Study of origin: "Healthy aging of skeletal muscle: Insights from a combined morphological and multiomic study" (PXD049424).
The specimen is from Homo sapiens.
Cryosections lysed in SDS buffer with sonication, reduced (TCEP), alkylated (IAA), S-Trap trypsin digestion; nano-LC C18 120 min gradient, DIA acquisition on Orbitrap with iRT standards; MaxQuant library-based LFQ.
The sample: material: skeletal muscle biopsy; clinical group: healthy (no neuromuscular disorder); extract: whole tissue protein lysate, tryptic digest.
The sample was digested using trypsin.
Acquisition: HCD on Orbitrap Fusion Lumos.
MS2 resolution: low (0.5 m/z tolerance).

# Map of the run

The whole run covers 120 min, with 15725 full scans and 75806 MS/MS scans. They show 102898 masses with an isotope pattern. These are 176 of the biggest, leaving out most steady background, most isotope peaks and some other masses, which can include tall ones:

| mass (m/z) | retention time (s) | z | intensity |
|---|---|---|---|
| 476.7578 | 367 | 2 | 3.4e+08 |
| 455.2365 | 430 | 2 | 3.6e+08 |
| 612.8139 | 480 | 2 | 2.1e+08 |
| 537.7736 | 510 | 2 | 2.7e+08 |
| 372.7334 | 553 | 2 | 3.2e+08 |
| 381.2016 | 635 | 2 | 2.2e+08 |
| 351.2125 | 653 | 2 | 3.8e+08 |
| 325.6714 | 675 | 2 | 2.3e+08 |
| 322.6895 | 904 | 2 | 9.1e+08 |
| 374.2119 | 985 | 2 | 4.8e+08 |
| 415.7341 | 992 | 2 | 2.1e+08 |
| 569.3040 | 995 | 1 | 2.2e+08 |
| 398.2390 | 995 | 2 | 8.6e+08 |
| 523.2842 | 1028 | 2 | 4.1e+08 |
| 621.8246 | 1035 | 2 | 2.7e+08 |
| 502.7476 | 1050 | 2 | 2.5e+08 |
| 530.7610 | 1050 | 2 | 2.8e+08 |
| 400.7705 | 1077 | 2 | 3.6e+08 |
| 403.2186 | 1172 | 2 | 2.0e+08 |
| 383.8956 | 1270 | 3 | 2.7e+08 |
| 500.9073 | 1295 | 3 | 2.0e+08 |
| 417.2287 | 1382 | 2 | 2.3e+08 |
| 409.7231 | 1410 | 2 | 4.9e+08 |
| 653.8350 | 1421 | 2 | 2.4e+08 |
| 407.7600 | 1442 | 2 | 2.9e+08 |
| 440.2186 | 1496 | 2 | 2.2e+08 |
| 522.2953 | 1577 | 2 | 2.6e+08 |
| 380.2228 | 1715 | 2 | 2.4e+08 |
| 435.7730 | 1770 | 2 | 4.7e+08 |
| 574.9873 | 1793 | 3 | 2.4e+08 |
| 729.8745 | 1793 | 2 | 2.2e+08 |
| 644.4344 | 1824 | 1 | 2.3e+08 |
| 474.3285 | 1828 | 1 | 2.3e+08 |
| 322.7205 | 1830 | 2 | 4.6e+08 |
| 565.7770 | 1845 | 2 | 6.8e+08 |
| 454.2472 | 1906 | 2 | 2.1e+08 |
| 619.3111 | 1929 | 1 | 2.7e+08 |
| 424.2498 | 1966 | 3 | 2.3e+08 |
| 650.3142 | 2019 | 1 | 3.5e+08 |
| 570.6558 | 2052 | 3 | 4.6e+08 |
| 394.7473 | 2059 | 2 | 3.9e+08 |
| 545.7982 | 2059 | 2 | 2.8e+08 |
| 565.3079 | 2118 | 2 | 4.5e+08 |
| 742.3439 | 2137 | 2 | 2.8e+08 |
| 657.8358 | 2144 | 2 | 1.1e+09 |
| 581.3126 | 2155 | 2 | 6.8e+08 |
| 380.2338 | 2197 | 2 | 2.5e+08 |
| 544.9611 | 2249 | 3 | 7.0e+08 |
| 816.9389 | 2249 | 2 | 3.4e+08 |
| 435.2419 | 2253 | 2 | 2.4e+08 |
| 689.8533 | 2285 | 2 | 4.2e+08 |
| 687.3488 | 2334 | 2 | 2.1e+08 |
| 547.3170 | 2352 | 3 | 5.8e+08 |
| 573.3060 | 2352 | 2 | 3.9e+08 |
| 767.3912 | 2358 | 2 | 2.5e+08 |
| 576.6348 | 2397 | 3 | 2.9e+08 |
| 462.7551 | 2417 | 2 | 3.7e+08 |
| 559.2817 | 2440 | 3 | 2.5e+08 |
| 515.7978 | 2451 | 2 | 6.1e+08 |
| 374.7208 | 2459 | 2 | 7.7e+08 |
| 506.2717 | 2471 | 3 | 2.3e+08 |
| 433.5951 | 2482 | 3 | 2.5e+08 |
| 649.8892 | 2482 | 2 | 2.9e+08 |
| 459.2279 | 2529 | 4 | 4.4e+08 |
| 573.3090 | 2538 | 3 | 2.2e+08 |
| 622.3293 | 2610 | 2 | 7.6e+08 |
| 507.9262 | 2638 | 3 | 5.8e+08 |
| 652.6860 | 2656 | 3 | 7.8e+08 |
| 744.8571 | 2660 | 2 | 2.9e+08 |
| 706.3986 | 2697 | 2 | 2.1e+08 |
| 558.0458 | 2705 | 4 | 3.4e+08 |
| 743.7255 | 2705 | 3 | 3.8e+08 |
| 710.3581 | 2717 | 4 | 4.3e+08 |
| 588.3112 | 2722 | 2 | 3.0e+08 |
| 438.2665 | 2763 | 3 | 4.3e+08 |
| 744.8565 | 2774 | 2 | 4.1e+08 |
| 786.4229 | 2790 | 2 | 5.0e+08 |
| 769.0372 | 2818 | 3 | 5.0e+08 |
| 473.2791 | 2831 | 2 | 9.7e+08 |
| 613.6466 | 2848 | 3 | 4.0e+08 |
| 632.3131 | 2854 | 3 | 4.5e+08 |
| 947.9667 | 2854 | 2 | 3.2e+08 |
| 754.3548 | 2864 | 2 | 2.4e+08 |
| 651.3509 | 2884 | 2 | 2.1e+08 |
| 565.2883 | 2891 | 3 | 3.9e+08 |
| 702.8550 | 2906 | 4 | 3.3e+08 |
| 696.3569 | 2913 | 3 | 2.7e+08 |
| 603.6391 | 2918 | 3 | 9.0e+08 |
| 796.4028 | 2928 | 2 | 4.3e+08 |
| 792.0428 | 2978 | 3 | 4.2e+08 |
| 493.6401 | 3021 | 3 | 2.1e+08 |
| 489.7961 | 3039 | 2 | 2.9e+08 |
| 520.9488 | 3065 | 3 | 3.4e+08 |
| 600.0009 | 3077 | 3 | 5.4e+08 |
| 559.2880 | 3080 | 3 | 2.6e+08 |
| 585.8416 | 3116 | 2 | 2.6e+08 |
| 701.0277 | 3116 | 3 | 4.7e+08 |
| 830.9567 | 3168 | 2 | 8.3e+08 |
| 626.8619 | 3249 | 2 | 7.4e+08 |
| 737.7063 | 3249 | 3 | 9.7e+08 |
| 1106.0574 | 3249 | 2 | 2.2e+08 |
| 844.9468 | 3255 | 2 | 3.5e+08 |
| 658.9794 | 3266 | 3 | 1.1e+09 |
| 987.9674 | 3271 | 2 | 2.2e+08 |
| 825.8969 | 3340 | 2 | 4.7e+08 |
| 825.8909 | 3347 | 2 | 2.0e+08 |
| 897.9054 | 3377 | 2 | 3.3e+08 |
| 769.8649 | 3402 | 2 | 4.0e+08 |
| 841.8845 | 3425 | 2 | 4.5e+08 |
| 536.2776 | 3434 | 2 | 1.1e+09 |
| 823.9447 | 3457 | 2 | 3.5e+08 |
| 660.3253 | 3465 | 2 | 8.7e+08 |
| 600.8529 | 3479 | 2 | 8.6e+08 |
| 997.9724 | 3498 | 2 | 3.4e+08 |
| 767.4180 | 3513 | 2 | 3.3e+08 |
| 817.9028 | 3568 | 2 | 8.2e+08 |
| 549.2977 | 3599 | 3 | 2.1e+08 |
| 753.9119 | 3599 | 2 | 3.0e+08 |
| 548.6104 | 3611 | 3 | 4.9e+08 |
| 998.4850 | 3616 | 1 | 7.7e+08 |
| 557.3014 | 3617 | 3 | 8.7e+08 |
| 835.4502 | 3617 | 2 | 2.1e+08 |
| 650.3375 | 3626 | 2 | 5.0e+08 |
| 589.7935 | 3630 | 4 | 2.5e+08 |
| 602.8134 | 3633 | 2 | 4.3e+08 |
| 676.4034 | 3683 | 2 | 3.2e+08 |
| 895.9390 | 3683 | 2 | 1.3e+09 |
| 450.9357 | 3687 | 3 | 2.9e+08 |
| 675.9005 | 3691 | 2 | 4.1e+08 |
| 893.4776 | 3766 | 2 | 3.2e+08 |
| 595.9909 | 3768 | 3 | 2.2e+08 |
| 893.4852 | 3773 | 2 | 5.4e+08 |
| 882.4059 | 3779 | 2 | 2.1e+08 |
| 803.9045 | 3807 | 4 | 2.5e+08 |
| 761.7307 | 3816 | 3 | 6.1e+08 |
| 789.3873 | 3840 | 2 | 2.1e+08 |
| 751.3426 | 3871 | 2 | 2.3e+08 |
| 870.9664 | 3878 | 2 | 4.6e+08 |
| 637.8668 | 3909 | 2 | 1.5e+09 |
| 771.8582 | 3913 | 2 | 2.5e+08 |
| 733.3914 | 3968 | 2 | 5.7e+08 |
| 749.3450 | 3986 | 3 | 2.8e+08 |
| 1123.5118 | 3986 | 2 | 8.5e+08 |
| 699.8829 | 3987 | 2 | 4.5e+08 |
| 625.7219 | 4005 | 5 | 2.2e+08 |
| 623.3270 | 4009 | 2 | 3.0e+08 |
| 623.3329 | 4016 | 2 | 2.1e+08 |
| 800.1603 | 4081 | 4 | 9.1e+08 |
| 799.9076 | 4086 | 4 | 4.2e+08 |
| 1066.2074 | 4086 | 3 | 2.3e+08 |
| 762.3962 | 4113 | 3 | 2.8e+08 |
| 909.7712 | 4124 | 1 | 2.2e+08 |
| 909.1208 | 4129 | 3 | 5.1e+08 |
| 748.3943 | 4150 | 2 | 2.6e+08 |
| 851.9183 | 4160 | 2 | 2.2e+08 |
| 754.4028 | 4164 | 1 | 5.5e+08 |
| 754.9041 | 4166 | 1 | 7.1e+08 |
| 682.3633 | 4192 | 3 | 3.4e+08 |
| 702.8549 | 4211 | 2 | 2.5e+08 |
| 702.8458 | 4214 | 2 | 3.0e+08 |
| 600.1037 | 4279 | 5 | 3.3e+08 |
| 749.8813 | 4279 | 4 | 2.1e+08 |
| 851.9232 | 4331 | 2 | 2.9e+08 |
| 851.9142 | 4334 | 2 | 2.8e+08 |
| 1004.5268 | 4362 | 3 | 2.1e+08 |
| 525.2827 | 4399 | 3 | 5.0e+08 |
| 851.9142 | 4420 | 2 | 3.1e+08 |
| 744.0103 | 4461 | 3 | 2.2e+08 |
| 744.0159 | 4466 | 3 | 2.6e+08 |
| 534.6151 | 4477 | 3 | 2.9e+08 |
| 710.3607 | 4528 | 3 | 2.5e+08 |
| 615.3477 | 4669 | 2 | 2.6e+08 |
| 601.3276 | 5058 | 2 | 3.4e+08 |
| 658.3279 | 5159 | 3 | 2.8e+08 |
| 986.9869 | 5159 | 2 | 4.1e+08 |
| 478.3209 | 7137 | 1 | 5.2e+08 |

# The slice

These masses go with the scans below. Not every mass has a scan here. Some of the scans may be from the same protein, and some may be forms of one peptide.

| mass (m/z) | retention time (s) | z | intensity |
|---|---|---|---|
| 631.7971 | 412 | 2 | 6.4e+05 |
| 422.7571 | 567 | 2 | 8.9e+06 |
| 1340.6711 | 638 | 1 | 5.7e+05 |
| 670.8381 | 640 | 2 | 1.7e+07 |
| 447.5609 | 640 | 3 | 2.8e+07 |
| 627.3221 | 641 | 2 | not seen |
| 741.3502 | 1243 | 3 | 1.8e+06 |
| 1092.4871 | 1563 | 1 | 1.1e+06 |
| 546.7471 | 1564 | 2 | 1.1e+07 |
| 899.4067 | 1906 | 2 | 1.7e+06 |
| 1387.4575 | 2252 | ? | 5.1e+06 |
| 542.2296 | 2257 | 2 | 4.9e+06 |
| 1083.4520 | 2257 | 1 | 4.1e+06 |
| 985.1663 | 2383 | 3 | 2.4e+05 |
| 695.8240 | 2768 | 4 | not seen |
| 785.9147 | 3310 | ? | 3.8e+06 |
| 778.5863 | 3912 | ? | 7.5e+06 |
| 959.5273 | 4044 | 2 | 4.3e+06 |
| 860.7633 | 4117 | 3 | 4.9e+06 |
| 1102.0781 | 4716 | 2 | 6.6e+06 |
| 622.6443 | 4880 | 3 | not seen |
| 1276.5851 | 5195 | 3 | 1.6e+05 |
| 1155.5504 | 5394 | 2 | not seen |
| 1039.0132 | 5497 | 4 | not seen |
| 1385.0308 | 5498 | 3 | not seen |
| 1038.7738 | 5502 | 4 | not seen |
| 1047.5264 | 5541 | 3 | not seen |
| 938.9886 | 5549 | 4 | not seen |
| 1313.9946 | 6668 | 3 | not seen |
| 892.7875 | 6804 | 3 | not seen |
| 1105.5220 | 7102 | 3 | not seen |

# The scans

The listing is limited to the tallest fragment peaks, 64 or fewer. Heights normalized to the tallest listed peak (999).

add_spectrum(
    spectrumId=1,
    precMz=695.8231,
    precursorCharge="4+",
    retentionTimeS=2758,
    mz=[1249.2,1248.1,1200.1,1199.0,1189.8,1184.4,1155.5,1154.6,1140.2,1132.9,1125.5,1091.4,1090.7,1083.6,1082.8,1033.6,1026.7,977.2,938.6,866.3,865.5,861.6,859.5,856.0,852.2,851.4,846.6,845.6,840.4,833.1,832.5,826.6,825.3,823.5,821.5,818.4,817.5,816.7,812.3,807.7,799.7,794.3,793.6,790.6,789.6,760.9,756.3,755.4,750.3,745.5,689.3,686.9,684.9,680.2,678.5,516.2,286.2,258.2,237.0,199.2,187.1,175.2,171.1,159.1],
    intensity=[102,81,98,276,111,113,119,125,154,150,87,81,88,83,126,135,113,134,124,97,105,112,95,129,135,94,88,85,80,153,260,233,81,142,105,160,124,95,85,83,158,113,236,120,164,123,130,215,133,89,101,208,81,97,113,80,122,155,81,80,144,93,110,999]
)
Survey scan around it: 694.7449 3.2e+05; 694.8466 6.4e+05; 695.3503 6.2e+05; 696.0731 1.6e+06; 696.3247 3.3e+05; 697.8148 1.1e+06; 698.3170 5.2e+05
Identified fragments: none
Leading candidate: no confident match

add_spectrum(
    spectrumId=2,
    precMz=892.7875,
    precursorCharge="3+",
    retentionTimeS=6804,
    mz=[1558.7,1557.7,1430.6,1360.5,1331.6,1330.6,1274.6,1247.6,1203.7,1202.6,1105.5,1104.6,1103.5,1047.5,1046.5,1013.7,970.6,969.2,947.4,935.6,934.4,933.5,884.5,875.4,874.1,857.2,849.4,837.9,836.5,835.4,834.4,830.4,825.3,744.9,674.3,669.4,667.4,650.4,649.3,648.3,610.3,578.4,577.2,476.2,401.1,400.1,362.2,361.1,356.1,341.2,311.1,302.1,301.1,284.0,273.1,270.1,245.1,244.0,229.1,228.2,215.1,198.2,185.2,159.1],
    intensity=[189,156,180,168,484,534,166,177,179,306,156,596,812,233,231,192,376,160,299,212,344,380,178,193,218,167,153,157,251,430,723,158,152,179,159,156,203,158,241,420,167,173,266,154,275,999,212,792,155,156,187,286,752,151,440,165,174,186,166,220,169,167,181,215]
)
Identified fragments: 361.1 = y2 +WR; 476.2 = y3 +D; 577.2 = y4 +T; 648.3 = y5 +A; 834.4 = y6 +W; 1046.5 = y8 +LV; 1103.5 = y9 +G; 1202.6 = y10 +V; 1330.6 = y12 +GA; 1557.7 = y15 +GAV; 301.1 = b2 +NW; 400.1 = b3 +V; 669.4 = b6 +PTA; 1247.6 = b11; 674.3 = b12²⁺ +V; 284.0 = b2-NH3; 273.1 = a2; 933.5 = y7 or b8; 159.1 = immonium W; 362.2 = y2 M+1; 401.1 = b3 M+1; 835.4 = y6 M+1; 1104.6 = y9 M+1; 1203.7 = y10 M+1; 1331.6 = y12 M+1
Leading candidate: NWVPTAYTWGAVGAVGLVWATDWR
Match probability: 99%

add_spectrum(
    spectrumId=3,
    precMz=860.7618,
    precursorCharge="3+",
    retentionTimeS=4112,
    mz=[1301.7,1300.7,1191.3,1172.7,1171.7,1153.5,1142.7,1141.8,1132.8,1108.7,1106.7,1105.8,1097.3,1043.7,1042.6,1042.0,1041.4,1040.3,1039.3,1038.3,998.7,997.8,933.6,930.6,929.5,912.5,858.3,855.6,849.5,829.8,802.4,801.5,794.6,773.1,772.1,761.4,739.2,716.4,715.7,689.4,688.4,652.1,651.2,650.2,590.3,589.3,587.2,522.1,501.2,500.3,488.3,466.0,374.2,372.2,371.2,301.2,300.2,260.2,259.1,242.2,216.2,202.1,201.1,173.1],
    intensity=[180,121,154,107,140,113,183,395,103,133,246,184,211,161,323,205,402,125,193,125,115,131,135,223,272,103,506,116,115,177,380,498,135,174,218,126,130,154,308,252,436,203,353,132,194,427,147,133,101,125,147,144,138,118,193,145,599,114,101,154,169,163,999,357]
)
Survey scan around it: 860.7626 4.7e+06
Identified fragments: 260.2 = y2 +LK; 374.2 = y3 +N; 488.3 = y4 +N; 589.3 = y5 +T; 688.4 = y6 +V; 801.5 = y7 +I; 929.5 = y8 +K; 1042.6 = y9 +L; 1171.7 = y10 +E; 1300.7 = y11 +E; 651.2 = y11²⁺; 715.7 = y12²⁺ +E; 772.1 = y13²⁺ +L; 829.8 = y14²⁺ +D; 858.3 = y15²⁺ +G; 933.6 = y16²⁺ +C[+47.9847]; 997.8 = y17²⁺ +K; 1041.4 = y18²⁺ +S; 1105.8 = y19²⁺ +E; 201.1 = b2 +AE; 300.2 = b3 +V; 371.2 = b4 +A; 500.3 = b5 +E; 587.2 = b6 +S; 1038.3 = b10; 242.2 = y2-H2O; 912.5 = y8-NH3; 173.1 = a2; 590.3 = y5 M+1; 689.4 = y6 M+1; 1043.7 = y9 M+1; 1172.7 = y10 M+1
Leading candidate: AEVAESKC[+47.9847]GDLEEELKIVTNNLK
Match probability: 85%

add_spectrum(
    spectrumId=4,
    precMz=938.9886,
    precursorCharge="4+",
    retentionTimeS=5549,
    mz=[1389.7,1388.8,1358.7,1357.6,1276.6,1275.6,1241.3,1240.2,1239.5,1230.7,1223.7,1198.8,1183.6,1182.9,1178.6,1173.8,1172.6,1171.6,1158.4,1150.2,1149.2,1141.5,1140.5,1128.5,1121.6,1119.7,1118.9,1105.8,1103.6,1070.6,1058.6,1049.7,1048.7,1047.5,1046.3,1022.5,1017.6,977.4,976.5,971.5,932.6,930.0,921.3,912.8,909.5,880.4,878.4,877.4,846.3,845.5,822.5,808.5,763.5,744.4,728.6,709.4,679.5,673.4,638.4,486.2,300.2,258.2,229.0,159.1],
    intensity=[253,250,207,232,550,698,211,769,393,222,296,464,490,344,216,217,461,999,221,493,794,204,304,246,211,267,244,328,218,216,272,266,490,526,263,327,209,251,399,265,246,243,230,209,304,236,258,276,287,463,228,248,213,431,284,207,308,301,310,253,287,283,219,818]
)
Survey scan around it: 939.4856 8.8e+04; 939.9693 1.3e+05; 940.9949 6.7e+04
Identified fragments: 673.4 = y6; 744.4 = y7 +A; 845.5 = y8 +T; 976.5 = y9 +M; 1047.5 = y10 +A; 1178.6 = y11 +M; 1275.6 = y12 +P; 638.4 = y12²⁺; 1388.8 = y13 +L; 808.5 = y15²⁺ +VQ; 1105.8 = y20²⁺; 1149.2 = y21²⁺ +S; 1198.8 = y22²⁺ +V; 258.2 = b3 +LGS; 971.5 = b9; 1058.6 = b10 +S; 1171.6 = b11 +L; 1357.6 = b12 +W; 679.5 = b12²⁺; 1183.6 = b21²⁺; 1239.5 = b22²⁺ +L; 1389.7 = b25²⁺ +PMA; 1070.6 = b29³⁺; 300.2 = y3-NH3; 709.4 = b7-H2O; 1230.7 = b22-H2O²⁺; 486.2 = b5 or b9²⁺; 159.1 = immonium W; 846.3 = y8 M+1; 977.4 = y9 M+1; 1172.6 = b11 M+1; 1276.6 = y12 M+1; 1358.7 = b12 M+1
Leading candidate: LGSDIKLEDSLWVSLTDQHVQLPMAMTAENLAVK
Match probability: 99%

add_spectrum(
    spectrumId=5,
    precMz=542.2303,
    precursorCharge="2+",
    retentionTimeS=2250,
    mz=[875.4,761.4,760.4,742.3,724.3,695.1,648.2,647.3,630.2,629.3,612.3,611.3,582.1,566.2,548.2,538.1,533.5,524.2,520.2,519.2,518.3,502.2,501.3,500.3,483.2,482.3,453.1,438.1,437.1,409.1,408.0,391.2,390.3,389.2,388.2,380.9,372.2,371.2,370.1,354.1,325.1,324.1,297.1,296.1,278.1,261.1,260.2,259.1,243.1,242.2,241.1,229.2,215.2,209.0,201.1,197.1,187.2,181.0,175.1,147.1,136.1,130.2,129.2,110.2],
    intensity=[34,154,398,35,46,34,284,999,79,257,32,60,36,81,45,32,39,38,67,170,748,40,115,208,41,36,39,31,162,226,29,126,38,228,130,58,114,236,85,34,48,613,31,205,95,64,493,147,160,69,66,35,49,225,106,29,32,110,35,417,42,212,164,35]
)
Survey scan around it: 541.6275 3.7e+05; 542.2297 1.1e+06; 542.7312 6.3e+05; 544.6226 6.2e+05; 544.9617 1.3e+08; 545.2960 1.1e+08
Identified fragments: 147.1 = y1 +K; 260.2 = y2 +L; 389.2 = y3 +E; 518.3 = y4 +E; 647.3 = y5 +E; 760.4 = y6 +L; 875.4 = y7 +D; 209.0 = b2 +C[+47.9847]G; 324.1 = b3 +D; 437.1 = b4 +L; 566.2 = b5 +E; 695.1 = b6 +E; 130.2 = y1-NH3; 242.2 = y2-H2O; 243.1 = y2-NH3; 371.2 = y3-H2O; 500.3 = y4-H2O; 629.3 = y5-H2O; 742.3 = y6-H2O; 548.2 = b5-H2O; 181.0 = a2; 296.1 = a3; 390.3 = y3 M+1; 438.1 = b4 M+1; 519.2 = y4 M+1; 648.2 = y5 M+1; 761.4 = y6 M+1
Leading candidate: C[+47.9847]GDLEEELK
Match probability: 85%

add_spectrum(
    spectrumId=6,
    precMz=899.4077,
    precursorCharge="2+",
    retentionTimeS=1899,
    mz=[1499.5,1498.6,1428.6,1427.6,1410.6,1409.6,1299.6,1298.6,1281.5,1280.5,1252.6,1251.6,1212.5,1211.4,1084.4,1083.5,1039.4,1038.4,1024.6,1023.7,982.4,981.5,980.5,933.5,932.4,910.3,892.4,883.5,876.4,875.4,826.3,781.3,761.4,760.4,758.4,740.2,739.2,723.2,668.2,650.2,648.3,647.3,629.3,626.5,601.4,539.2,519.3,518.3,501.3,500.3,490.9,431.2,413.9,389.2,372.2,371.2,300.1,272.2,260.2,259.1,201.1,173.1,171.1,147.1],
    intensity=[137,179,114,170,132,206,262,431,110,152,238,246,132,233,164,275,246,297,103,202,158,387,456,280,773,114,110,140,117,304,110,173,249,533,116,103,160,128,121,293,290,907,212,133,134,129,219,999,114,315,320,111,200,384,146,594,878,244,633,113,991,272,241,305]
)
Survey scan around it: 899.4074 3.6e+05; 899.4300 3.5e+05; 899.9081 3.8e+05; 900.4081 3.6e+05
Compared with scan 5, the neutral mass is about 714.35 Da heavier. The peaks in common include scan 5's y1, y2, y3, y4, y5, y6 and y7. Shifted by that mass: that scan's b3 to 1038.4 (b10 here), b5 to 1280.5 (b12 here), b6 to 1409.6 (b13 here).
Identified fragments: 147.1 = y1 +K; 260.2 = y2 +L; 389.2 = y3 +E; 518.3 = y4 +E; 647.3 = y5 +E; 760.4 = y6 +L; 875.4 = y7 +D; 932.4 = y8 +G; 1083.5 = y9 +C[+47.9847]; 1211.4 = y10 +K; 1298.6 = y11 +S; 1427.6 = y12 +E; 1498.6 = y13 +A; 201.1 = b2 +AE; 300.1 = b3 +V; 371.2 = b4 +A; 500.3 = b5 +E; 1038.4 = b10; 1280.5 = b12 +LE; 1409.6 = b13 +E; 826.3 = b15²⁺ +EL; 629.3 = y5-H2O; 173.1 = a2; 272.2 = a3; 519.3 = y4 M+1; 648.3 = y5 M+1; 761.4 = y6 M+1; 876.4 = y7 M+1; 933.5 = y8 M+1; 1039.4 = b10 M+1; 1084.4 = y9 M+1; 1212.5 = y10 M+1; 1299.6 = y11 M+1; 1428.6 = y12 M+1; 1499.5 = y13 M+1
Leading candidate: AEVAESKC[+47.9847]GDLEEELK
Match probability: 85%

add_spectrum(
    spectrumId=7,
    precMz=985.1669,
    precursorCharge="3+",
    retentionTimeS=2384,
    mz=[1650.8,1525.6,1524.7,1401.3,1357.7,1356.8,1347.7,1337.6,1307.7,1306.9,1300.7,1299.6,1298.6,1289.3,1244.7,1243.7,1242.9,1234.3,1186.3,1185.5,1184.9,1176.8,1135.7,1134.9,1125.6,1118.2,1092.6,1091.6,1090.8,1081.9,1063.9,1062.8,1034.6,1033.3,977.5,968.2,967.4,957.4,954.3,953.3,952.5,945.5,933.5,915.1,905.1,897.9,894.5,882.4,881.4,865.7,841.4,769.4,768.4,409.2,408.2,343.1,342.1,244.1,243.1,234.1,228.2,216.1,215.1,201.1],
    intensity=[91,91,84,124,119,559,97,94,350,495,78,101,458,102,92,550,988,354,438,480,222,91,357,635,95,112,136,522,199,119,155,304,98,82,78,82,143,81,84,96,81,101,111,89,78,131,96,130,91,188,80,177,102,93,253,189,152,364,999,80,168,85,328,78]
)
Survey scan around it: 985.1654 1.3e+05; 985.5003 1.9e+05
Identified fragments: 234.1 = y2 +SK; 408.2 = y4 +SS; 768.4 = y8; 881.4 = y9 +L; 952.5 = y10 +A; 1524.7 = y16; 897.9 = y18²⁺ +LR; 933.5 = y19²⁺ +A; 1062.8 = y22²⁺ +GTT; 1134.9 = y24²⁺ +SG; 1185.5 = y25²⁺ +T; 1242.9 = y26²⁺ +D; 1306.9 = y27²⁺ +Q; 243.1 = b2 +IE; 342.1 = b3 +V; 1125.6 = y24-H2O²⁺; 215.1 = a2; 409.2 = y4 M+1; 1525.6 = y16 M+1
Leading candidate: IEVQDTSGGTTALRPSASTQ[+0.9840]ALSSSVSSSK
Match probability: 15%
Also possible: IEVQDTSGGTTALRPSASTQALSSSVSSSK selected as M+1 - 10%

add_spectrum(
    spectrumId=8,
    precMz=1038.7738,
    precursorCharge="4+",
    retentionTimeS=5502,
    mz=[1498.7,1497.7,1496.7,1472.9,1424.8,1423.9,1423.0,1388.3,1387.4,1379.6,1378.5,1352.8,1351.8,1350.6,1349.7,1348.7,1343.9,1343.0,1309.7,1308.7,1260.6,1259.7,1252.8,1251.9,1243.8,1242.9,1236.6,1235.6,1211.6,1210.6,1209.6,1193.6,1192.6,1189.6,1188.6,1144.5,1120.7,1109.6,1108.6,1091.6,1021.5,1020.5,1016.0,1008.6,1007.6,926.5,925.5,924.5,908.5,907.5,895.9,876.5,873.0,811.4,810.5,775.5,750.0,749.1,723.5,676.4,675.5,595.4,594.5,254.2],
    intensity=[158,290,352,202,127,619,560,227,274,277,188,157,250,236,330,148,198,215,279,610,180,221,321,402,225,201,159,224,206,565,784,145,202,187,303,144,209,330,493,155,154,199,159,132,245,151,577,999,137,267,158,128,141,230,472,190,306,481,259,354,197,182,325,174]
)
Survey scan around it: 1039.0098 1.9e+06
Identified fragments: 254.2 = y4²⁺; 594.5 = y5 +S; 723.5 = y6 +E; 810.5 = y7 +S; 924.5 = y8 +N; 1108.6 = y10 +AL; 1209.6 = y11 +T; 1308.7 = y12 +V; 1379.6 = y13 +A; 676.4 = b7; 775.5 = b8 +V; 876.5 = b9 +T; 1007.6 = b10 +M; 1120.7 = b11 +L; 1235.6 = b12 +D; 1349.7 = b13 +N; 675.5 = b13²⁺; 1496.7 = b14 +F; 749.1 = b14²⁺; 1251.9 = b23²⁺; 1351.8 = b25²⁺ +LS; 1387.4 = b26²⁺ +A; 1423.0 = b27²⁺ +A; 907.5 = y8-NH3; 1020.5 = y9-NH3; 1091.6 = y10-NH3; 1242.9 = b23-H2O²⁺; 1343.0 = b25-H2O²⁺; 1378.5 = b26-H2O²⁺; 1192.6 = y11-NH3 or y33³⁺; 811.4 = y7 M+1; 908.5 = y8-NH3 M+1; 925.5 = y8 M+1; 1008.6 = b10 M+1; 1021.5 = y9-NH3 M+1; 1109.6 = y10 M+1; 1210.6 = y11 M+1; 1236.6 = b12 M+1; 1309.7 = y12 M+1; 1350.6 = b13 M+1; 1497.7 = b14 M+1
Leading candidate: AALPSHVVTMLDNFPTNLHPMSQLSAAVTALNSESNFAR
Match probability: 99%

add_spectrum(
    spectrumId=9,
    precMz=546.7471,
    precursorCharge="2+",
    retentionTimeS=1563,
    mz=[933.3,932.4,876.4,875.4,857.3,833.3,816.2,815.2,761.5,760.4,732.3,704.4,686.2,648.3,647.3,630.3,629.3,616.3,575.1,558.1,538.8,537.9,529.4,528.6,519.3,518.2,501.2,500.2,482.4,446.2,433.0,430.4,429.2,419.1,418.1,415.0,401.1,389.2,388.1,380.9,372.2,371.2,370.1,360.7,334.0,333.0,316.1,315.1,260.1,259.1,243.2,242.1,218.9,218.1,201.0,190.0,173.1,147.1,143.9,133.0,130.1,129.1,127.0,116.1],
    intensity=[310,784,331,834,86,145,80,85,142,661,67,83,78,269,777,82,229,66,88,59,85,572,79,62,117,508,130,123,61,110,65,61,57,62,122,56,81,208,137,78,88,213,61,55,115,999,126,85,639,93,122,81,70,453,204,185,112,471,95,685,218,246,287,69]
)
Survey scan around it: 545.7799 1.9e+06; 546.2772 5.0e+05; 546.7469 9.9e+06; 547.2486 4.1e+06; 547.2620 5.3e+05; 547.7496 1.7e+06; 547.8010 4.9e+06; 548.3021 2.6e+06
Relative to scan 5, the neutral mass is about 9.03 Da heavier. Shared peaks include that scan's y1, y2, y3, y4, y5, y6 and y7. Moved by the same mass: that scan's b2 to 218.1, b3 to 333.0, b4 to 446.2, b5 to 575.1.
Identified fragments: 147.1 = y1 +K; 260.1 = y2 +L; 389.2 = y3 +E; 518.2 = y4 +E; 647.3 = y5 +E; 760.4 = y6 +L; 380.9 = y6²⁺; 875.4 = y7 +D; 932.4 = y8 +G; 218.1 = b2 +C[+57.0215]G; 333.0 = b3 +D; 446.2 = b4 +L; 575.1 = b5 +E; 833.3 = b7 +EE; 129.1 = y1-H2O; 242.1 = y2-H2O; 243.2 = y2-NH3; 371.2 = y3-H2O; 500.2 = y4-H2O; 501.2 = y4-NH3; 629.3 = y5-H2O; 315.1 = b3-H2O; 558.1 = b5-NH3; 686.2 = b6-H2O; 815.2 = b7-H2O; 133.0 = a1; 190.0 = a2; 418.1 = a4; 537.9 = parent-H2O²⁺; 519.3 = y4 M+1; 648.3 = y5 M+1; 761.5 = y6 M+1; 876.4 = y7 M+1; 933.3 = y8 M+1
Leading candidate: C[+57.0215]GDLEEELK
Match probability: 99%

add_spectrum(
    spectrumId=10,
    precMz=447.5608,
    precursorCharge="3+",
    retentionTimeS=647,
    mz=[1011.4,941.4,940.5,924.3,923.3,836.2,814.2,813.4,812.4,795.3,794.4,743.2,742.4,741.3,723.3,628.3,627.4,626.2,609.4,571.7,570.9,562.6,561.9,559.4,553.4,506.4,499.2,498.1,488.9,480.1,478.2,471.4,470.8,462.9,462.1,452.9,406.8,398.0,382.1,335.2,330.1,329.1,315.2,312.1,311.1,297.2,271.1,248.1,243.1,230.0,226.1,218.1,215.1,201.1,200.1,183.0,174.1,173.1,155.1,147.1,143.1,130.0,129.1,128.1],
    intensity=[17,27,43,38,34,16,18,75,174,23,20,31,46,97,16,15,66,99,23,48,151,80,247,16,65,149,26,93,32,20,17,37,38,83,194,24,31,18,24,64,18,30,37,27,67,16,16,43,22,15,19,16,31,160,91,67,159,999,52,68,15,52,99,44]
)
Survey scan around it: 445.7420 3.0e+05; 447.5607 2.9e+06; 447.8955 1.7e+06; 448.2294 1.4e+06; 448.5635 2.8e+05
Identified fragments: 147.1 = y1 +K; 248.1 = y2 +T; 335.2 = y3 +S; 498.1 = y4 +Y; 626.2 = y5 +K; 741.3 = y6 +D; 812.4 = y7 +A; 406.8 = y7²⁺; 940.5 = y8 +Q; 470.8 = y8²⁺; 506.4 = y9²⁺ +A; 570.9 = y10²⁺ +E; 201.1 = b2 +SL; 129.1 = y1-H2O; 480.1 = y4-H2O; 609.4 = y5-NH3; 794.4 = y7-H2O; 561.9 = y10-H2O²⁺; 183.0 = b2-H2O; 173.1 = a2; 499.2 = y4 M+1; 742.4 = y6 M+1; 813.4 = y7 M+1; 941.4 = y8 M+1
Leading candidate: SLEAQADKYSTK
Match probability: 99%

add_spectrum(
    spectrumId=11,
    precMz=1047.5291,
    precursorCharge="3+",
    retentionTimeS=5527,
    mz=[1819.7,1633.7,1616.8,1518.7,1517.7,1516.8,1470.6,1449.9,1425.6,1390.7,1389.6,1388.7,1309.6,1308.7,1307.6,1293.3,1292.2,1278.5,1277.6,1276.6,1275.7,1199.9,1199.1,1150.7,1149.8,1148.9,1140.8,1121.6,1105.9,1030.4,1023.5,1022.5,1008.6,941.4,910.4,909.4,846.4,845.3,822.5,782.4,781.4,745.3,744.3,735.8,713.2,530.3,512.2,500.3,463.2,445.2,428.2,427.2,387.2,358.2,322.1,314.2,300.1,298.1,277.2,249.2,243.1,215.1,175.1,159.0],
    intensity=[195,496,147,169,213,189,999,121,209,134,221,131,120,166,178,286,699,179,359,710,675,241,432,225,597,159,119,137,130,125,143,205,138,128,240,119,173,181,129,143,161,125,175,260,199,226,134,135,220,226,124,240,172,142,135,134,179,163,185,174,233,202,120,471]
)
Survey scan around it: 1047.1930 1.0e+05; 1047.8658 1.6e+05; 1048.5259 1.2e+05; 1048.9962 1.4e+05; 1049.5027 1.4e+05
Identified fragments: 846.4 = y8; 1276.6 = y12; 1389.6 = y13 +L; 1517.7 = y14 +Q; 1616.8 = y15 +V; 941.4 = y17²⁺ +QH; 1105.9 = y20²⁺ +LTD; 1149.8 = y21²⁺ +S; 1292.2 = y23²⁺ +WV; 1449.9 = y26²⁺ +DSL; 243.1 = b2 +LE; 358.2 = b3 +D; 445.2 = b4 +S; 744.3 = b6 +LW; 300.1 = y3-NH3; 1030.4 = y10-H2O; 215.1 = a2; 1199.1 = y22²⁺ or b21²⁺; 159.0 = immonium W; 1277.6 = y12 M+1; 1390.7 = y13 M+1; 1518.7 = y14 M+1
Leading candidate: LEDSLWVSLTDQHVQLPMAMTAEN[+0.9840]LAVK
Match probability: 85%

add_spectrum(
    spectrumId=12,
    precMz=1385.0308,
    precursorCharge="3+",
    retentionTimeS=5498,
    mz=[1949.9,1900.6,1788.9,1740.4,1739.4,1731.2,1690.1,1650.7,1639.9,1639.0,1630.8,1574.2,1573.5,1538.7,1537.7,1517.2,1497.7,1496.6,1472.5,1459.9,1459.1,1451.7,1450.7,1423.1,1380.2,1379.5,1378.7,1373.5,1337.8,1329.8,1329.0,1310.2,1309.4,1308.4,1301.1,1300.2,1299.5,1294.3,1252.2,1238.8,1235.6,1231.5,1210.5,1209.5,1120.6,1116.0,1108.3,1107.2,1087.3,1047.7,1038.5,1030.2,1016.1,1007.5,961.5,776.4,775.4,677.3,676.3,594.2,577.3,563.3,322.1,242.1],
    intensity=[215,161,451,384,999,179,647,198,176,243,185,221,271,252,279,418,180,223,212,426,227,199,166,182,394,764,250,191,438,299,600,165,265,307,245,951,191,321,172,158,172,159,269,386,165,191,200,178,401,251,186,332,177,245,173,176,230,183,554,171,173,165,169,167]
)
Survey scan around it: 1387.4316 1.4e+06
Identified fragments: 594.2 = y5; 1108.3 = y10; 1209.5 = y11 +T; 1450.7 = y14 +AAV; 1537.7 = y15 +S; 1650.7 = y16 +L; 1047.7 = y20²⁺; 1116.0 = y21²⁺ +H; 1329.0 = y25²⁺; 1459.9 = y27²⁺ +NF; 1517.2 = y28²⁺ +D; 1573.5 = y29²⁺ +L; 1639.0 = y30²⁺ +M; 1690.1 = y31²⁺ +T; 1739.4 = y32²⁺ +V; 1788.9 = y33²⁺ +V; 1238.8 = y34³⁺ +H; 1949.9 = y36²⁺ +PS; 1337.8 = y37³⁺ +L; 577.3 = b6; 676.3 = b7 +V; 775.4 = b8 +V; 1007.5 = b10 +TM; 1120.6 = b11 +L; 1235.6 = b12 +D; 1496.6 = b14 +NF; 1030.2 = b19²⁺; 1252.2 = b23²⁺; 1423.1 = b27²⁺; 1472.5 = b28²⁺ +V; 1016.1 = b29³⁺ +T; 1038.5 = y20-H2O²⁺; 1299.5 = b24-H2O²⁺; 1378.7 = b26-H2O²⁺; 1308.4 = y12 or b24²⁺; 677.3 = b7 M+1; 1210.5 = y11 M+1; 1497.7 = b14 M+1; 1538.7 = y15 M+1
Leading candidate: AALPSHVVTMLDNFPTN[+0.9840]LHPMSQLSAAVTALNSESNFAR
Match probability: 45%
Also possible: AALPSHVVTMLDN[+0.9840]FPTNLHPMSQLSAAVTALNSESNFAR - 20%; AALPSHVVTMLDNFPTNLHPMSQ[+0.9840]LSAAVTALNSESNFAR - 10%; AALPSHVVTMLDNFPTNLHPMSQLSAAVTALNSESNFAR selected as M+1 - 5%

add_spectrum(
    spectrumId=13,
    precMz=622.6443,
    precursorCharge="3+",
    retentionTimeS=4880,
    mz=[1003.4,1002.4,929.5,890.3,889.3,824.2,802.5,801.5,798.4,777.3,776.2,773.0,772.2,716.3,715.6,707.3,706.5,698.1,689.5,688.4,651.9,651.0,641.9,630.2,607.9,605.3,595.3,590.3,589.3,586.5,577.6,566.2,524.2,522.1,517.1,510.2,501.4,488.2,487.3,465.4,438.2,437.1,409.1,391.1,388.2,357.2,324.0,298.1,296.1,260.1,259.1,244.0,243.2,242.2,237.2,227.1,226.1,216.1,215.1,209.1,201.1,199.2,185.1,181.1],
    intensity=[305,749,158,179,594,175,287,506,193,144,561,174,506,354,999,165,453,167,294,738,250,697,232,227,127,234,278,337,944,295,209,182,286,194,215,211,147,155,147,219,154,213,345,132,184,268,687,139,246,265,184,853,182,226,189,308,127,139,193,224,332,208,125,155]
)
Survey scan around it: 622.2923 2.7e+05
Compared with scan 3, this peptide measures about 714.35 Da lighter. The peaks in common include scan 3's y4, y5, y6, y7, y8, y11²⁺, y12²⁺ and y13²⁺. Moved by the same mass: that scan's b10 to 324.0 (b3 here).
Identified fragments: 260.1 = y2 +LK; 488.2 = y4 +NN; 589.3 = y5 +T; 688.4 = y6 +V; 801.5 = y7 +I; 929.5 = y8 +K; 465.4 = y8²⁺; 522.1 = y9²⁺ +L; 586.5 = y10²⁺ +E; 651.0 = y11²⁺ +E; 715.6 = y12²⁺ +E; 772.2 = y13²⁺ +L; 209.1 = b2 +C[+47.9847]G; 324.0 = b3 +D; 437.1 = b4 +L; 566.2 = b5 +E; 824.2 = b7 +EE; 242.2 = y2-H2O; 357.2 = y3-NH3; 524.2 = b9-H2O²⁺; 296.1 = a3; 590.3 = y5 M+1; 689.5 = y6 M+1; 802.5 = y7 M+1
Leading candidate: C[+47.9847]GDLEEELKIVTNNLK
Match probability: 85%

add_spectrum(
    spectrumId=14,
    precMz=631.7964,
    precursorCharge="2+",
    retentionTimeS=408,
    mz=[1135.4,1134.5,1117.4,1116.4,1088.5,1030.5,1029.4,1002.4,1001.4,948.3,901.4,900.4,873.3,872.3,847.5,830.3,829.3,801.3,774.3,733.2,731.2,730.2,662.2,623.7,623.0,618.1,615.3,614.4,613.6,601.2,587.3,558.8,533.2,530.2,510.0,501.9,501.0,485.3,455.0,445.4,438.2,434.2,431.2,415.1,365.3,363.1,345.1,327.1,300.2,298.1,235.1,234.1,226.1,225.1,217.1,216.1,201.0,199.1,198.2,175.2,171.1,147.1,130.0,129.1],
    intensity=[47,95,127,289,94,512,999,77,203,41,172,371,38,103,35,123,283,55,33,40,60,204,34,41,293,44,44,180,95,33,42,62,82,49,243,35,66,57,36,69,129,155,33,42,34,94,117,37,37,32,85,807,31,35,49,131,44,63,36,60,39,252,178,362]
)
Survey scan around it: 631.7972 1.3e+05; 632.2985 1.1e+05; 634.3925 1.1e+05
Identified fragments: 147.1 = y1 +K; 234.1 = y2 +S; 363.1 = y3 +E; 434.2 = y4 +A; 533.2 = y5 +V; 662.2 = y6 +E; 510.0 = y9²⁺ +ERA; 530.2 = b4; 601.2 = b5 +A; 730.2 = b6 +E; 829.3 = b7 +V; 900.4 = b8 +A; 1029.4 = b9 +E; 1116.4 = b10 +S; 129.1 = y1-H2O; 216.1 = y2-H2O; 345.1 = y3-H2O; 801.3 = a7; 872.3 = a8 or y8-NH3; 1001.4 = y9-NH3 or a9; 623.0 = parent-H2O²⁺; 731.2 = b6 M+1; 830.3 = b7 M+1; 901.4 = b8 M+1; 1030.5 = b9 M+1; 1117.4 = b10 M+1
Leading candidate: [+27.9949]-SEERAEVAESK
Match probability: 75%
Also possible: S[+27.9949]EERAEVAESK - 10%
The fragments leave the site open.

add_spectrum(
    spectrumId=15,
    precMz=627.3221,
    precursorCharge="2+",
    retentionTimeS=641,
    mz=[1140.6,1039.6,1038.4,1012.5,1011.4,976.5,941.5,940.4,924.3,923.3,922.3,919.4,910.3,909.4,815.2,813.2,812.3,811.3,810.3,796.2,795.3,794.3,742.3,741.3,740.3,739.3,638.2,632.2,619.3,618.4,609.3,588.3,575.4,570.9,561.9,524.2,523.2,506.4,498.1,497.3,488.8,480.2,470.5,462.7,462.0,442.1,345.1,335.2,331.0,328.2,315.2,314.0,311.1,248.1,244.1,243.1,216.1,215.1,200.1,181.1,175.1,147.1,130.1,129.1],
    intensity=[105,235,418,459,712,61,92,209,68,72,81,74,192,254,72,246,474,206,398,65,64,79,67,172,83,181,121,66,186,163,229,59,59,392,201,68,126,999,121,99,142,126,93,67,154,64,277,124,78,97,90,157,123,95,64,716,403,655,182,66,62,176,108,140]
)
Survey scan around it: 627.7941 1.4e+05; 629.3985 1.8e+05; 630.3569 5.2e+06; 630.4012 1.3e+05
Compared with scan 10, this peptide measures about 87.03 Da lighter. The peaks in common include that scan's y2, y3, y4, y6, y7, y8, y9²⁺ and y10²⁺.
Identified fragments: 147.1 = y1 +K; 248.1 = y2 +T; 335.2 = y3 +S; 498.1 = y4 +Y; 741.3 = y6 +DK; 812.3 = y7 +A; 940.4 = y8 +Q; 1011.4 = y9 +A; 506.4 = y9²⁺; 1140.6 = y10 +E; 570.9 = y10²⁺; 243.1 = b2 +LE; 314.0 = b3 +A; 442.1 = b4 +Q; 919.4 = b8; 129.1 = y1-H2O; 480.2 = y4-H2O; 609.3 = y5-NH3; 794.3 = y7-H2O; 561.9 = y10-H2O²⁺; 739.3 = b7-NH3; 215.1 = a2; 618.4 = parent-H2O²⁺; 740.3 = b7-NH3 M+1; 742.3 = y6 M+1; 813.2 = y7 M+1; 941.5 = y8 M+1; 1012.5 = y9 M+1
Leading candidate: LEAQADKYSTK
Match probability: 99%

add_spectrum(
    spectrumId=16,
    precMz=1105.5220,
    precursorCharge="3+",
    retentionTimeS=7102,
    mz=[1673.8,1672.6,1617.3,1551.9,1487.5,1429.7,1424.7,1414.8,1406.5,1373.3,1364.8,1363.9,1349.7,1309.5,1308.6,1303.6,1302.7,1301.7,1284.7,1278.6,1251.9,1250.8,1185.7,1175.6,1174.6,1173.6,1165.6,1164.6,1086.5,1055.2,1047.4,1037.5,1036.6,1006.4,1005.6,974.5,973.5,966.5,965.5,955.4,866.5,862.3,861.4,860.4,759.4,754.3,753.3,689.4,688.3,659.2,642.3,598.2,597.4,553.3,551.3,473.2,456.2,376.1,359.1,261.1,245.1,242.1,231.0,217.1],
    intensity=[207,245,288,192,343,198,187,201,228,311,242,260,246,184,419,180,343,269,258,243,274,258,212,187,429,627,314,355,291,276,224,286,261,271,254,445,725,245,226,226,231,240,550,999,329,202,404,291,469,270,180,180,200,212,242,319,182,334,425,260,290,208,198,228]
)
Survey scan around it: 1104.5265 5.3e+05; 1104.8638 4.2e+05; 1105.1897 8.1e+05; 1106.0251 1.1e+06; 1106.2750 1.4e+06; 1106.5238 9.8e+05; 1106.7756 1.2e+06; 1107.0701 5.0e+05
Identified fragments: none
Leading candidate: none found

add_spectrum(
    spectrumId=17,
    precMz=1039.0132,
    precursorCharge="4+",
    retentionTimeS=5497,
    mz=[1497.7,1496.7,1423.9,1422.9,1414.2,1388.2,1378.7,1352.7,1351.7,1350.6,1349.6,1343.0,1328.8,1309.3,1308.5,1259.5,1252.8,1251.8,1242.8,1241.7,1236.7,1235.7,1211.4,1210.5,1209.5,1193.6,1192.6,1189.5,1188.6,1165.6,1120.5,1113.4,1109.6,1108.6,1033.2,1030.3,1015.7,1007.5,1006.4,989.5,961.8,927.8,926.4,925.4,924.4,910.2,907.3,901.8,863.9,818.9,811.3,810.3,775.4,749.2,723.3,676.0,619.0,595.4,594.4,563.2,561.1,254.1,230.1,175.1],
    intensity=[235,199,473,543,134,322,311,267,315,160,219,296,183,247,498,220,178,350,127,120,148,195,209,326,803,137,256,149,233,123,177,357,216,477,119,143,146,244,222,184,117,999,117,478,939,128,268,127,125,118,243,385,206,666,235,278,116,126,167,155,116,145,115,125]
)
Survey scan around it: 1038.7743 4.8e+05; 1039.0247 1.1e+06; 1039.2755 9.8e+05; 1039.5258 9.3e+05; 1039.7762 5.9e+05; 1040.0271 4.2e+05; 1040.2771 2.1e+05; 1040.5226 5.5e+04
Identified fragments: 175.1 = y1 +R; 254.1 = y4²⁺ +NFA; 594.4 = y5 +S; 723.3 = y6 +E; 810.3 = y7 +S; 924.4 = y8 +N; 1108.6 = y10 +AL; 1209.5 = y11 +T; 1328.8 = y25²⁺; 775.4 = b8; 1007.5 = b10 +TM; 1120.5 = b11 +L; 561.1 = b11²⁺; 1235.7 = b12 +D; 676.0 = b13²⁺ +N[+0.9840]; 1497.7 = b14 +F; 749.2 = b14²⁺; 1188.6 = b22²⁺; 1251.8 = b23²⁺ +Q; 901.8 = b25³⁺ +LS; 1422.9 = b27²⁺ +AA; 907.3 = y8-NH3; 1192.6 = y11-NH3; 989.5 = b10-H2O; 1378.7 = b26-H2O²⁺; 1414.2 = b27-H2O²⁺; 1308.5 = y12 or b24²⁺; 811.3 = y7 M+1; 925.4 = y8 M+1; 1109.6 = y10 M+1; 1193.6 = y11-NH3 M+1; 1210.5 = y11 M+1; 1236.7 = b12 M+1
Leading candidate: AALPSHVVTMLDN[+0.9840]FPTNLHPMSQLSAAVTALNSESNFAR
Match probability: 20%
Also possible: AALPSHVVTMLDNFPTN[+0.9840]LHPMSQLSAAVTALNSESNFAR - 20%; AALPSHVVTMLDNFPTNLHPMSQLSAAVTALNSESNFAR selected as M+1 - 20%; AALPSHVVTMLDNFPTNLHPMSQLSAAVTALN[+0.9840]SESNFAR - 15%

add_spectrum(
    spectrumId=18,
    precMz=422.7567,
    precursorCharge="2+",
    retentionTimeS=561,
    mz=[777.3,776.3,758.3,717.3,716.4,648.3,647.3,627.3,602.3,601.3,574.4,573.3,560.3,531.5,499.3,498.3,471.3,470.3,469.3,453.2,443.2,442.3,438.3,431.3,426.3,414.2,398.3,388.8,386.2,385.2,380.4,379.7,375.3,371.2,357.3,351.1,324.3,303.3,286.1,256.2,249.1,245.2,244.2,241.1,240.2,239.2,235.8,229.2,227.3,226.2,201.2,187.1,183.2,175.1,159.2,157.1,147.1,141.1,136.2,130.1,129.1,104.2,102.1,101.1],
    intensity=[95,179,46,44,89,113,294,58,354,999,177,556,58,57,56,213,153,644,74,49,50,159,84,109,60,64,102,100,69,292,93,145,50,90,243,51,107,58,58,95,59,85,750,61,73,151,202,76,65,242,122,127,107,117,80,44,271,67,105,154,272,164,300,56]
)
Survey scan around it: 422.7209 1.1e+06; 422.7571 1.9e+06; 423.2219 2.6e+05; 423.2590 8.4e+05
Identified fragments: 147.1 = y1 +K; 244.2 = y2 +P; 357.3 = y3 +I; 470.3 = y4 +I; 601.3 = y5 +M; 716.4 = y6 +D; 375.3 = b3 +KDM; 129.1 = y1-H2O; 453.2 = y4-NH3; 101.1 = a1; 573.3 = a5; 226.2 = y2-H2O or b2-H2O; 235.8 = y4²⁺ or b4-H2O²⁺; 104.2 = immonium M; 471.3 = y4 M+1; 602.3 = y5 M+1; 717.3 = y6 M+1
Leading candidate: KDMIIPK
Match probability: 85%
Also possible: RVTIMPK - 10%
The evidence is split between these peptides.

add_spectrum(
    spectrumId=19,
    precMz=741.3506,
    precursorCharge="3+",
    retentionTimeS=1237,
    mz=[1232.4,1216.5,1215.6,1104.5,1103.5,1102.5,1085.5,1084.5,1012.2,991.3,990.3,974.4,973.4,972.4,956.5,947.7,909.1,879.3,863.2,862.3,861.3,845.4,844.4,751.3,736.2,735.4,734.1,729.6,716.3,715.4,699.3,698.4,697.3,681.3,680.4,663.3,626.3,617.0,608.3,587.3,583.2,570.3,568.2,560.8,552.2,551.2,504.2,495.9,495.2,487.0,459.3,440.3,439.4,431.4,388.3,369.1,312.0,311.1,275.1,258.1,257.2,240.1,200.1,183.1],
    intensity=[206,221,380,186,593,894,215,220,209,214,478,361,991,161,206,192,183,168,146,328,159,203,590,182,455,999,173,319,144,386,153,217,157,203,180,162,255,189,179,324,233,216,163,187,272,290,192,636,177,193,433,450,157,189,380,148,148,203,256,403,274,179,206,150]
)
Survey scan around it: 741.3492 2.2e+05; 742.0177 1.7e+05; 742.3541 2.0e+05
Identified fragments: 275.1 = y2 +QK; 388.3 = y3 +L; 459.3 = y4 +A; 587.3 = y5 +Q; 715.4 = y6 +Q; 844.4 = y7 +E; 973.4 = y8 +E; 1102.5 = y9 +E; 1215.6 = y10 +L; 608.3 = y10²⁺; 947.7 = y15²⁺; 1012.2 = y16²⁺ +E; 200.1 = b2 +QA; 751.3 = b6; 879.3 = b7 +K; 440.3 = b7²⁺; 504.2 = b8²⁺ +Q; 560.8 = b9²⁺ +L; 257.2 = y2-H2O; 258.1 = y2-NH3; 570.3 = y5-NH3; 698.4 = y6-NH3; 956.5 = y8-NH3; 1084.5 = y9-H2O; 183.1 = b2-NH3; 311.1 = b3-H2O; 583.2 = b5-NH3; 861.3 = b7-H2O; 862.3 = b7-NH3; 990.3 = b8-NH3; 909.1 = b15-H2O²⁺; 735.4 = parent-H2O³⁺; 716.3 = y6 M+1; 845.4 = y7 M+1; 863.2 = b7-NH3 M+1; 991.3 = b8-NH3 M+1; 1103.5 = y9 M+1; 1216.5 = y10 M+1
Leading candidate: QAEDRC[+47.9847]KQLEEEQQALQK
Match probability: 85%

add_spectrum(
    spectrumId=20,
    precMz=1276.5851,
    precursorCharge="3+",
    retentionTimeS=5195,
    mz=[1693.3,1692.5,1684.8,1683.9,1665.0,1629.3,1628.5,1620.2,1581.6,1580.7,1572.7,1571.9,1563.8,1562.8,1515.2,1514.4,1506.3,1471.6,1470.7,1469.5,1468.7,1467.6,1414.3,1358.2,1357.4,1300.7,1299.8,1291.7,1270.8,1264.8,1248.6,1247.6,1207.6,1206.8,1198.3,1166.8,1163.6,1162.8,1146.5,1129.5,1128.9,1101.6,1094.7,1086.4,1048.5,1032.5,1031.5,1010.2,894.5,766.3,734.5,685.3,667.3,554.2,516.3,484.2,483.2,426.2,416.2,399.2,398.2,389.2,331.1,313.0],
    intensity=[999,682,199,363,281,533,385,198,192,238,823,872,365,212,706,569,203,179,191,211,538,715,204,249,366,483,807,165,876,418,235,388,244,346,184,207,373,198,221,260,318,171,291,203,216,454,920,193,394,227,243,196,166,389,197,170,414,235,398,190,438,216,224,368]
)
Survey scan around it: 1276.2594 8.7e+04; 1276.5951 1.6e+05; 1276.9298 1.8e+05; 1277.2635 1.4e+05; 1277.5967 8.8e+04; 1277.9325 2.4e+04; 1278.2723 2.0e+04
Identified fragments: 389.2 = y3 +LTR; 766.3 = y6 +FTE; 894.5 = y7 +Q; 1031.5 = y8 +H; 516.3 = y8²⁺; 1146.5 = y9 +D; 1247.6 = y10 +T; 1467.6 = y12 +GY; 734.5 = y12²⁺; 1580.7 = y13 +L; 1094.7 = y18²⁺; 1162.8 = y19²⁺ +H; 1206.8 = y20²⁺ +S; 1299.8 = y21²⁺ +W; 1357.4 = y22²⁺ +D; 1514.4 = y25²⁺ +SNL; 1571.9 = y26²⁺ +D; 1048.5 = y26³⁺; 1628.5 = y27²⁺ +I; 1692.5 = y29²⁺ +GA; 1128.9 = y29³⁺; 331.1 = b4; 685.3 = b8; 1129.5 = y9-NH3; 313.0 = b4-H2O; 426.2 = b5-H2O; 483.2 = b6-H2O; 554.2 = b7-H2O; 667.3 = b8-H2O; 1562.8 = y13-H2O or y26-H2O²⁺; 484.2 = b6-H2O M+1; 1032.5 = y8 M+1; 1248.6 = y10 M+1; 1468.7 = y12 M+1; 1581.6 = y13 M+1
Leading candidate: EGSGIGAIDSNLDWSHNFTNMLGYTDHQFTELTR selected as M+1
Match probability: 75%
Also possible: EGSGIGAIDSNLDWSHN[+0.9840]FTNMLGYTDHQFTELTR - 5%

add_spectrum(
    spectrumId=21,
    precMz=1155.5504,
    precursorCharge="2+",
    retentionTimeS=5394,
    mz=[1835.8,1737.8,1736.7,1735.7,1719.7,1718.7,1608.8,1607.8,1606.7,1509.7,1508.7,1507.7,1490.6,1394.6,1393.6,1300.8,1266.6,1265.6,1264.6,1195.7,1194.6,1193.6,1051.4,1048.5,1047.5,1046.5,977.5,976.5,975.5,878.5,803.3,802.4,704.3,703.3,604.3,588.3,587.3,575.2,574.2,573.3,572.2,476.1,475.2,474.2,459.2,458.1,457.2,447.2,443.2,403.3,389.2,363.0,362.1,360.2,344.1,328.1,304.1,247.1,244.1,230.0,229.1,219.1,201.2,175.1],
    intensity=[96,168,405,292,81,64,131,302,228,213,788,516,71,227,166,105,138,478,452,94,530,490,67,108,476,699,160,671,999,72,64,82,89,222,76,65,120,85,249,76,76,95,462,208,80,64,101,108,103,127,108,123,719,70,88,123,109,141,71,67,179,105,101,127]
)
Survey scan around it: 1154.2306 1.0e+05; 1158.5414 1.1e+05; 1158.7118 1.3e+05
Identified fragments: 175.1 = y1 +R; 304.1 = y2 +E; 403.3 = y3 +V; 474.2 = y4 +A; 587.3 = y5 +L; 878.5 = y7 +QY; 975.5 = y8 +P; 1046.5 = y9 +A; 1193.6 = y10 +F; 1264.6 = y11 +A; 1393.6 = y12 +E; 1508.7 = y13 +N[+0.9840]; 1607.8 = y14 +V; 1736.7 = y15 +E; 1835.8 = y16 +V; 247.1 = b2 +DM; 362.1 = b3 +D; 475.2 = b4 +L; 574.2 = b5 +V; 703.3 = b6 +E; 802.4 = b7 +V; 1490.6 = y13-H2O; 1718.7 = y15-H2O; 1719.7 = y15-NH3; 229.1 = b2-H2O; 344.1 = b3-H2O; 219.1 = a2; 447.2 = a4; 457.2 = b4-H2O or y4-NH3; 363.0 = b3 M+1; 476.1 = b4 M+1; 575.2 = b5 M+1; 704.3 = b6 M+1; 976.5 = y8 M+1; 1047.5 = y9 M+1; 1509.7 = y13 M+1; 1608.8 = y14 M+1; 1737.8 = y15 M+1
Leading candidate: DMDLVEVN[+0.9840]EAFAPQYLAVER
Match probability: 80%
Also possible: DMDLVEVNEAFAPQ[+0.9840]YLAVER - 10%
The fragments leave the site open.

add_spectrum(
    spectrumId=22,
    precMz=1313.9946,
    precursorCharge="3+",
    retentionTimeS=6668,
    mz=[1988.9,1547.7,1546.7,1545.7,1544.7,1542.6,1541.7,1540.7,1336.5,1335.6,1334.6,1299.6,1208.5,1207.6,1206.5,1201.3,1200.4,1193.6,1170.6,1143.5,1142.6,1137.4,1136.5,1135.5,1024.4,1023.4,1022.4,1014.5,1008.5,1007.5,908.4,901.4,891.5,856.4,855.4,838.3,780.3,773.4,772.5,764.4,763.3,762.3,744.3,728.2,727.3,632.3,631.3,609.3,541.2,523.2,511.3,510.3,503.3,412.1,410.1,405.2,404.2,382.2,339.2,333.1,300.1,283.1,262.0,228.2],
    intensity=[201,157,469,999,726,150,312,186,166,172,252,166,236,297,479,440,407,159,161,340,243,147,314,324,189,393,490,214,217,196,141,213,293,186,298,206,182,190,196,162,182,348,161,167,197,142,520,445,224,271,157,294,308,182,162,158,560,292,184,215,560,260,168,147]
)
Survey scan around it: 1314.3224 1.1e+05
Identified fragments: 262.0 = y2 +DK; 333.1 = y3 +A; 404.2 = y4 +A; 503.3 = y5 +V; 631.3 = y7 +GA; 762.3 = y8 +M; 1022.4 = y10 +ME; 1135.5 = y11 +I; 1206.5 = y12 +A; 1334.6 = y13 +Q; 1544.7 = y15 +PL; 1200.4 = y23²⁺; 300.1 = b3 +AID; 780.3 = b8; 908.4 = b9 +Q; 1007.5 = b10 +V; 1170.6 = b11 +Y; 1299.6 = b12 +E; 1540.7 = b14 +LQ; 744.3 = y8-H2O; 891.5 = y9 or b9-NH3; 1142.6 = a11 or y22-H2O²⁺; 405.2 = y4 M+1; 632.3 = y7 M+1; 763.3 = y8 M+1; 1023.4 = y10 M+1; 1207.6 = y12 M+1; 1335.6 = y13 M+1
Leading candidate: AIDVPGQVQVYELQPSNLEADQPLQAIMEMGAVAADK selected as M+1
Match probability: 80%
Also possible: AIDVPGQVQVYELQPSNLEADQPLQ[+0.9840]AIMEMGAVAADK - 5%
Either deamidation, or the instrument picked a heavier isotope.

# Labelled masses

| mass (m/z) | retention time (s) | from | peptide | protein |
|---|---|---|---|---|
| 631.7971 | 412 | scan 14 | [+27.9949]-SEERAEVAESK (site uncertain) | TPM2 |
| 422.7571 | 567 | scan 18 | KDMIIPK | ACOT6 |
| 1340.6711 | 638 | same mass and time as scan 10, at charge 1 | SLEAQADKYSTK | TPM2 |
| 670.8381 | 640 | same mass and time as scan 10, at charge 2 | SLEAQADKYSTK | TPM2 |
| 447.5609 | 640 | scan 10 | SLEAQADKYSTK | TPM2 |
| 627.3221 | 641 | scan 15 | LEAQADKYSTK | TPM2 |
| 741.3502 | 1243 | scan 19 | QAEDRC[+47.9847]KQLEEEQQALQK | TPM2 |
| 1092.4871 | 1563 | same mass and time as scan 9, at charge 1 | C[+57.0215]GDLEEELK | TPM2 (or a close relative) |
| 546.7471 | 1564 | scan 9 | C[+57.0215]GDLEEELK | TPM2 (or a close relative) |
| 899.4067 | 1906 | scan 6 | AEVAESKC[+47.9847]GDLEEELK | TPM2 |
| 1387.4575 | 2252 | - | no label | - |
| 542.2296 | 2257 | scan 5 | C[+47.9847]GDLEEELK | TPM2 (or a close relative) |
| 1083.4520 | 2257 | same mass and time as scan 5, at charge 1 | C[+47.9847]GDLEEELK | TPM2 (or a close relative) |
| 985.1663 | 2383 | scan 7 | IEVQDTSGGTTALRPSASTQ[+0.9840]ALSSSVSSSK (only a guess) | DDB1, if the peptide is right |
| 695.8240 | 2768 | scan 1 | no label | - |
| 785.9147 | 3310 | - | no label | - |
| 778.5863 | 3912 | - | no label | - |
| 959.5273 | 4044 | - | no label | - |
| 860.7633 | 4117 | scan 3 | AEVAESKC[+47.9847]GDLEEELKIVTNNLK | TPM2 |
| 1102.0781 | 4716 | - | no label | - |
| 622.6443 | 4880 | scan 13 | C[+47.9847]GDLEEELKIVTNNLK | TPM2 |
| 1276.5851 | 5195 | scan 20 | EGSGIGAIDSNLDWSHNFTNMLGYTDHQFTELTR selected as M+1 (uncertain) | CS, if the peptide is right |
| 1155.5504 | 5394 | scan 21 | DMDLVEVN[+0.9840]EAFAPQYLAVER (site uncertain) | ACAA2 |
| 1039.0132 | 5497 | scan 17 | AALPSHVVTMLDN[+0.9840]FPTNLHPMSQLSAAVTALNSESNFAR (only a guess) | CS, if the peptide is right |
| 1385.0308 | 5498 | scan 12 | AALPSHVVTMLDNFPTN[+0.9840]LHPMSQLSAAVTALNSESNFAR (modification uncertain) | CS |
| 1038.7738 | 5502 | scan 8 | AALPSHVVTMLDNFPTNLHPMSQLSAAVTALNSESNFAR | CS |
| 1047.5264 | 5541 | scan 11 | LEDSLWVSLTDQHVQLPMAMTAEN[+0.9840]LAVK | ACAA2 |
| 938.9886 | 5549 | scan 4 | LGSDIKLEDSLWVSLTDQHVQLPMAMTAENLAVK | ACAA2 |
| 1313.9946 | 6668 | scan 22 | AIDVPGQVQVYELQPSNLEADQPLQAIMEMGAVAADK selected as M+1 (uncertain) | BAG3 |
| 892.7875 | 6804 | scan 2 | NWVPTAYTWGAVGAVGLVWATDWR | UQCR11 |
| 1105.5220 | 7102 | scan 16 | no label | - |

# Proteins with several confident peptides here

- Scans 3, 5, 6, 9, 10, 13, 14, 15 and 19: 8 peptides of Tropomyosin beta chain (TPM2, P07951). These scans cover residues 31-48 and 179-217 of its 284 residues. 1 of the peptides could also come from a close relative.
- Scans 4, 11 and 21: 3 peptides of 3-ketoacyl-CoA thiolase, mitochondrial (ACAA2, P42765). These scans cover residues 138-171 and 313-332 of its 397 residues.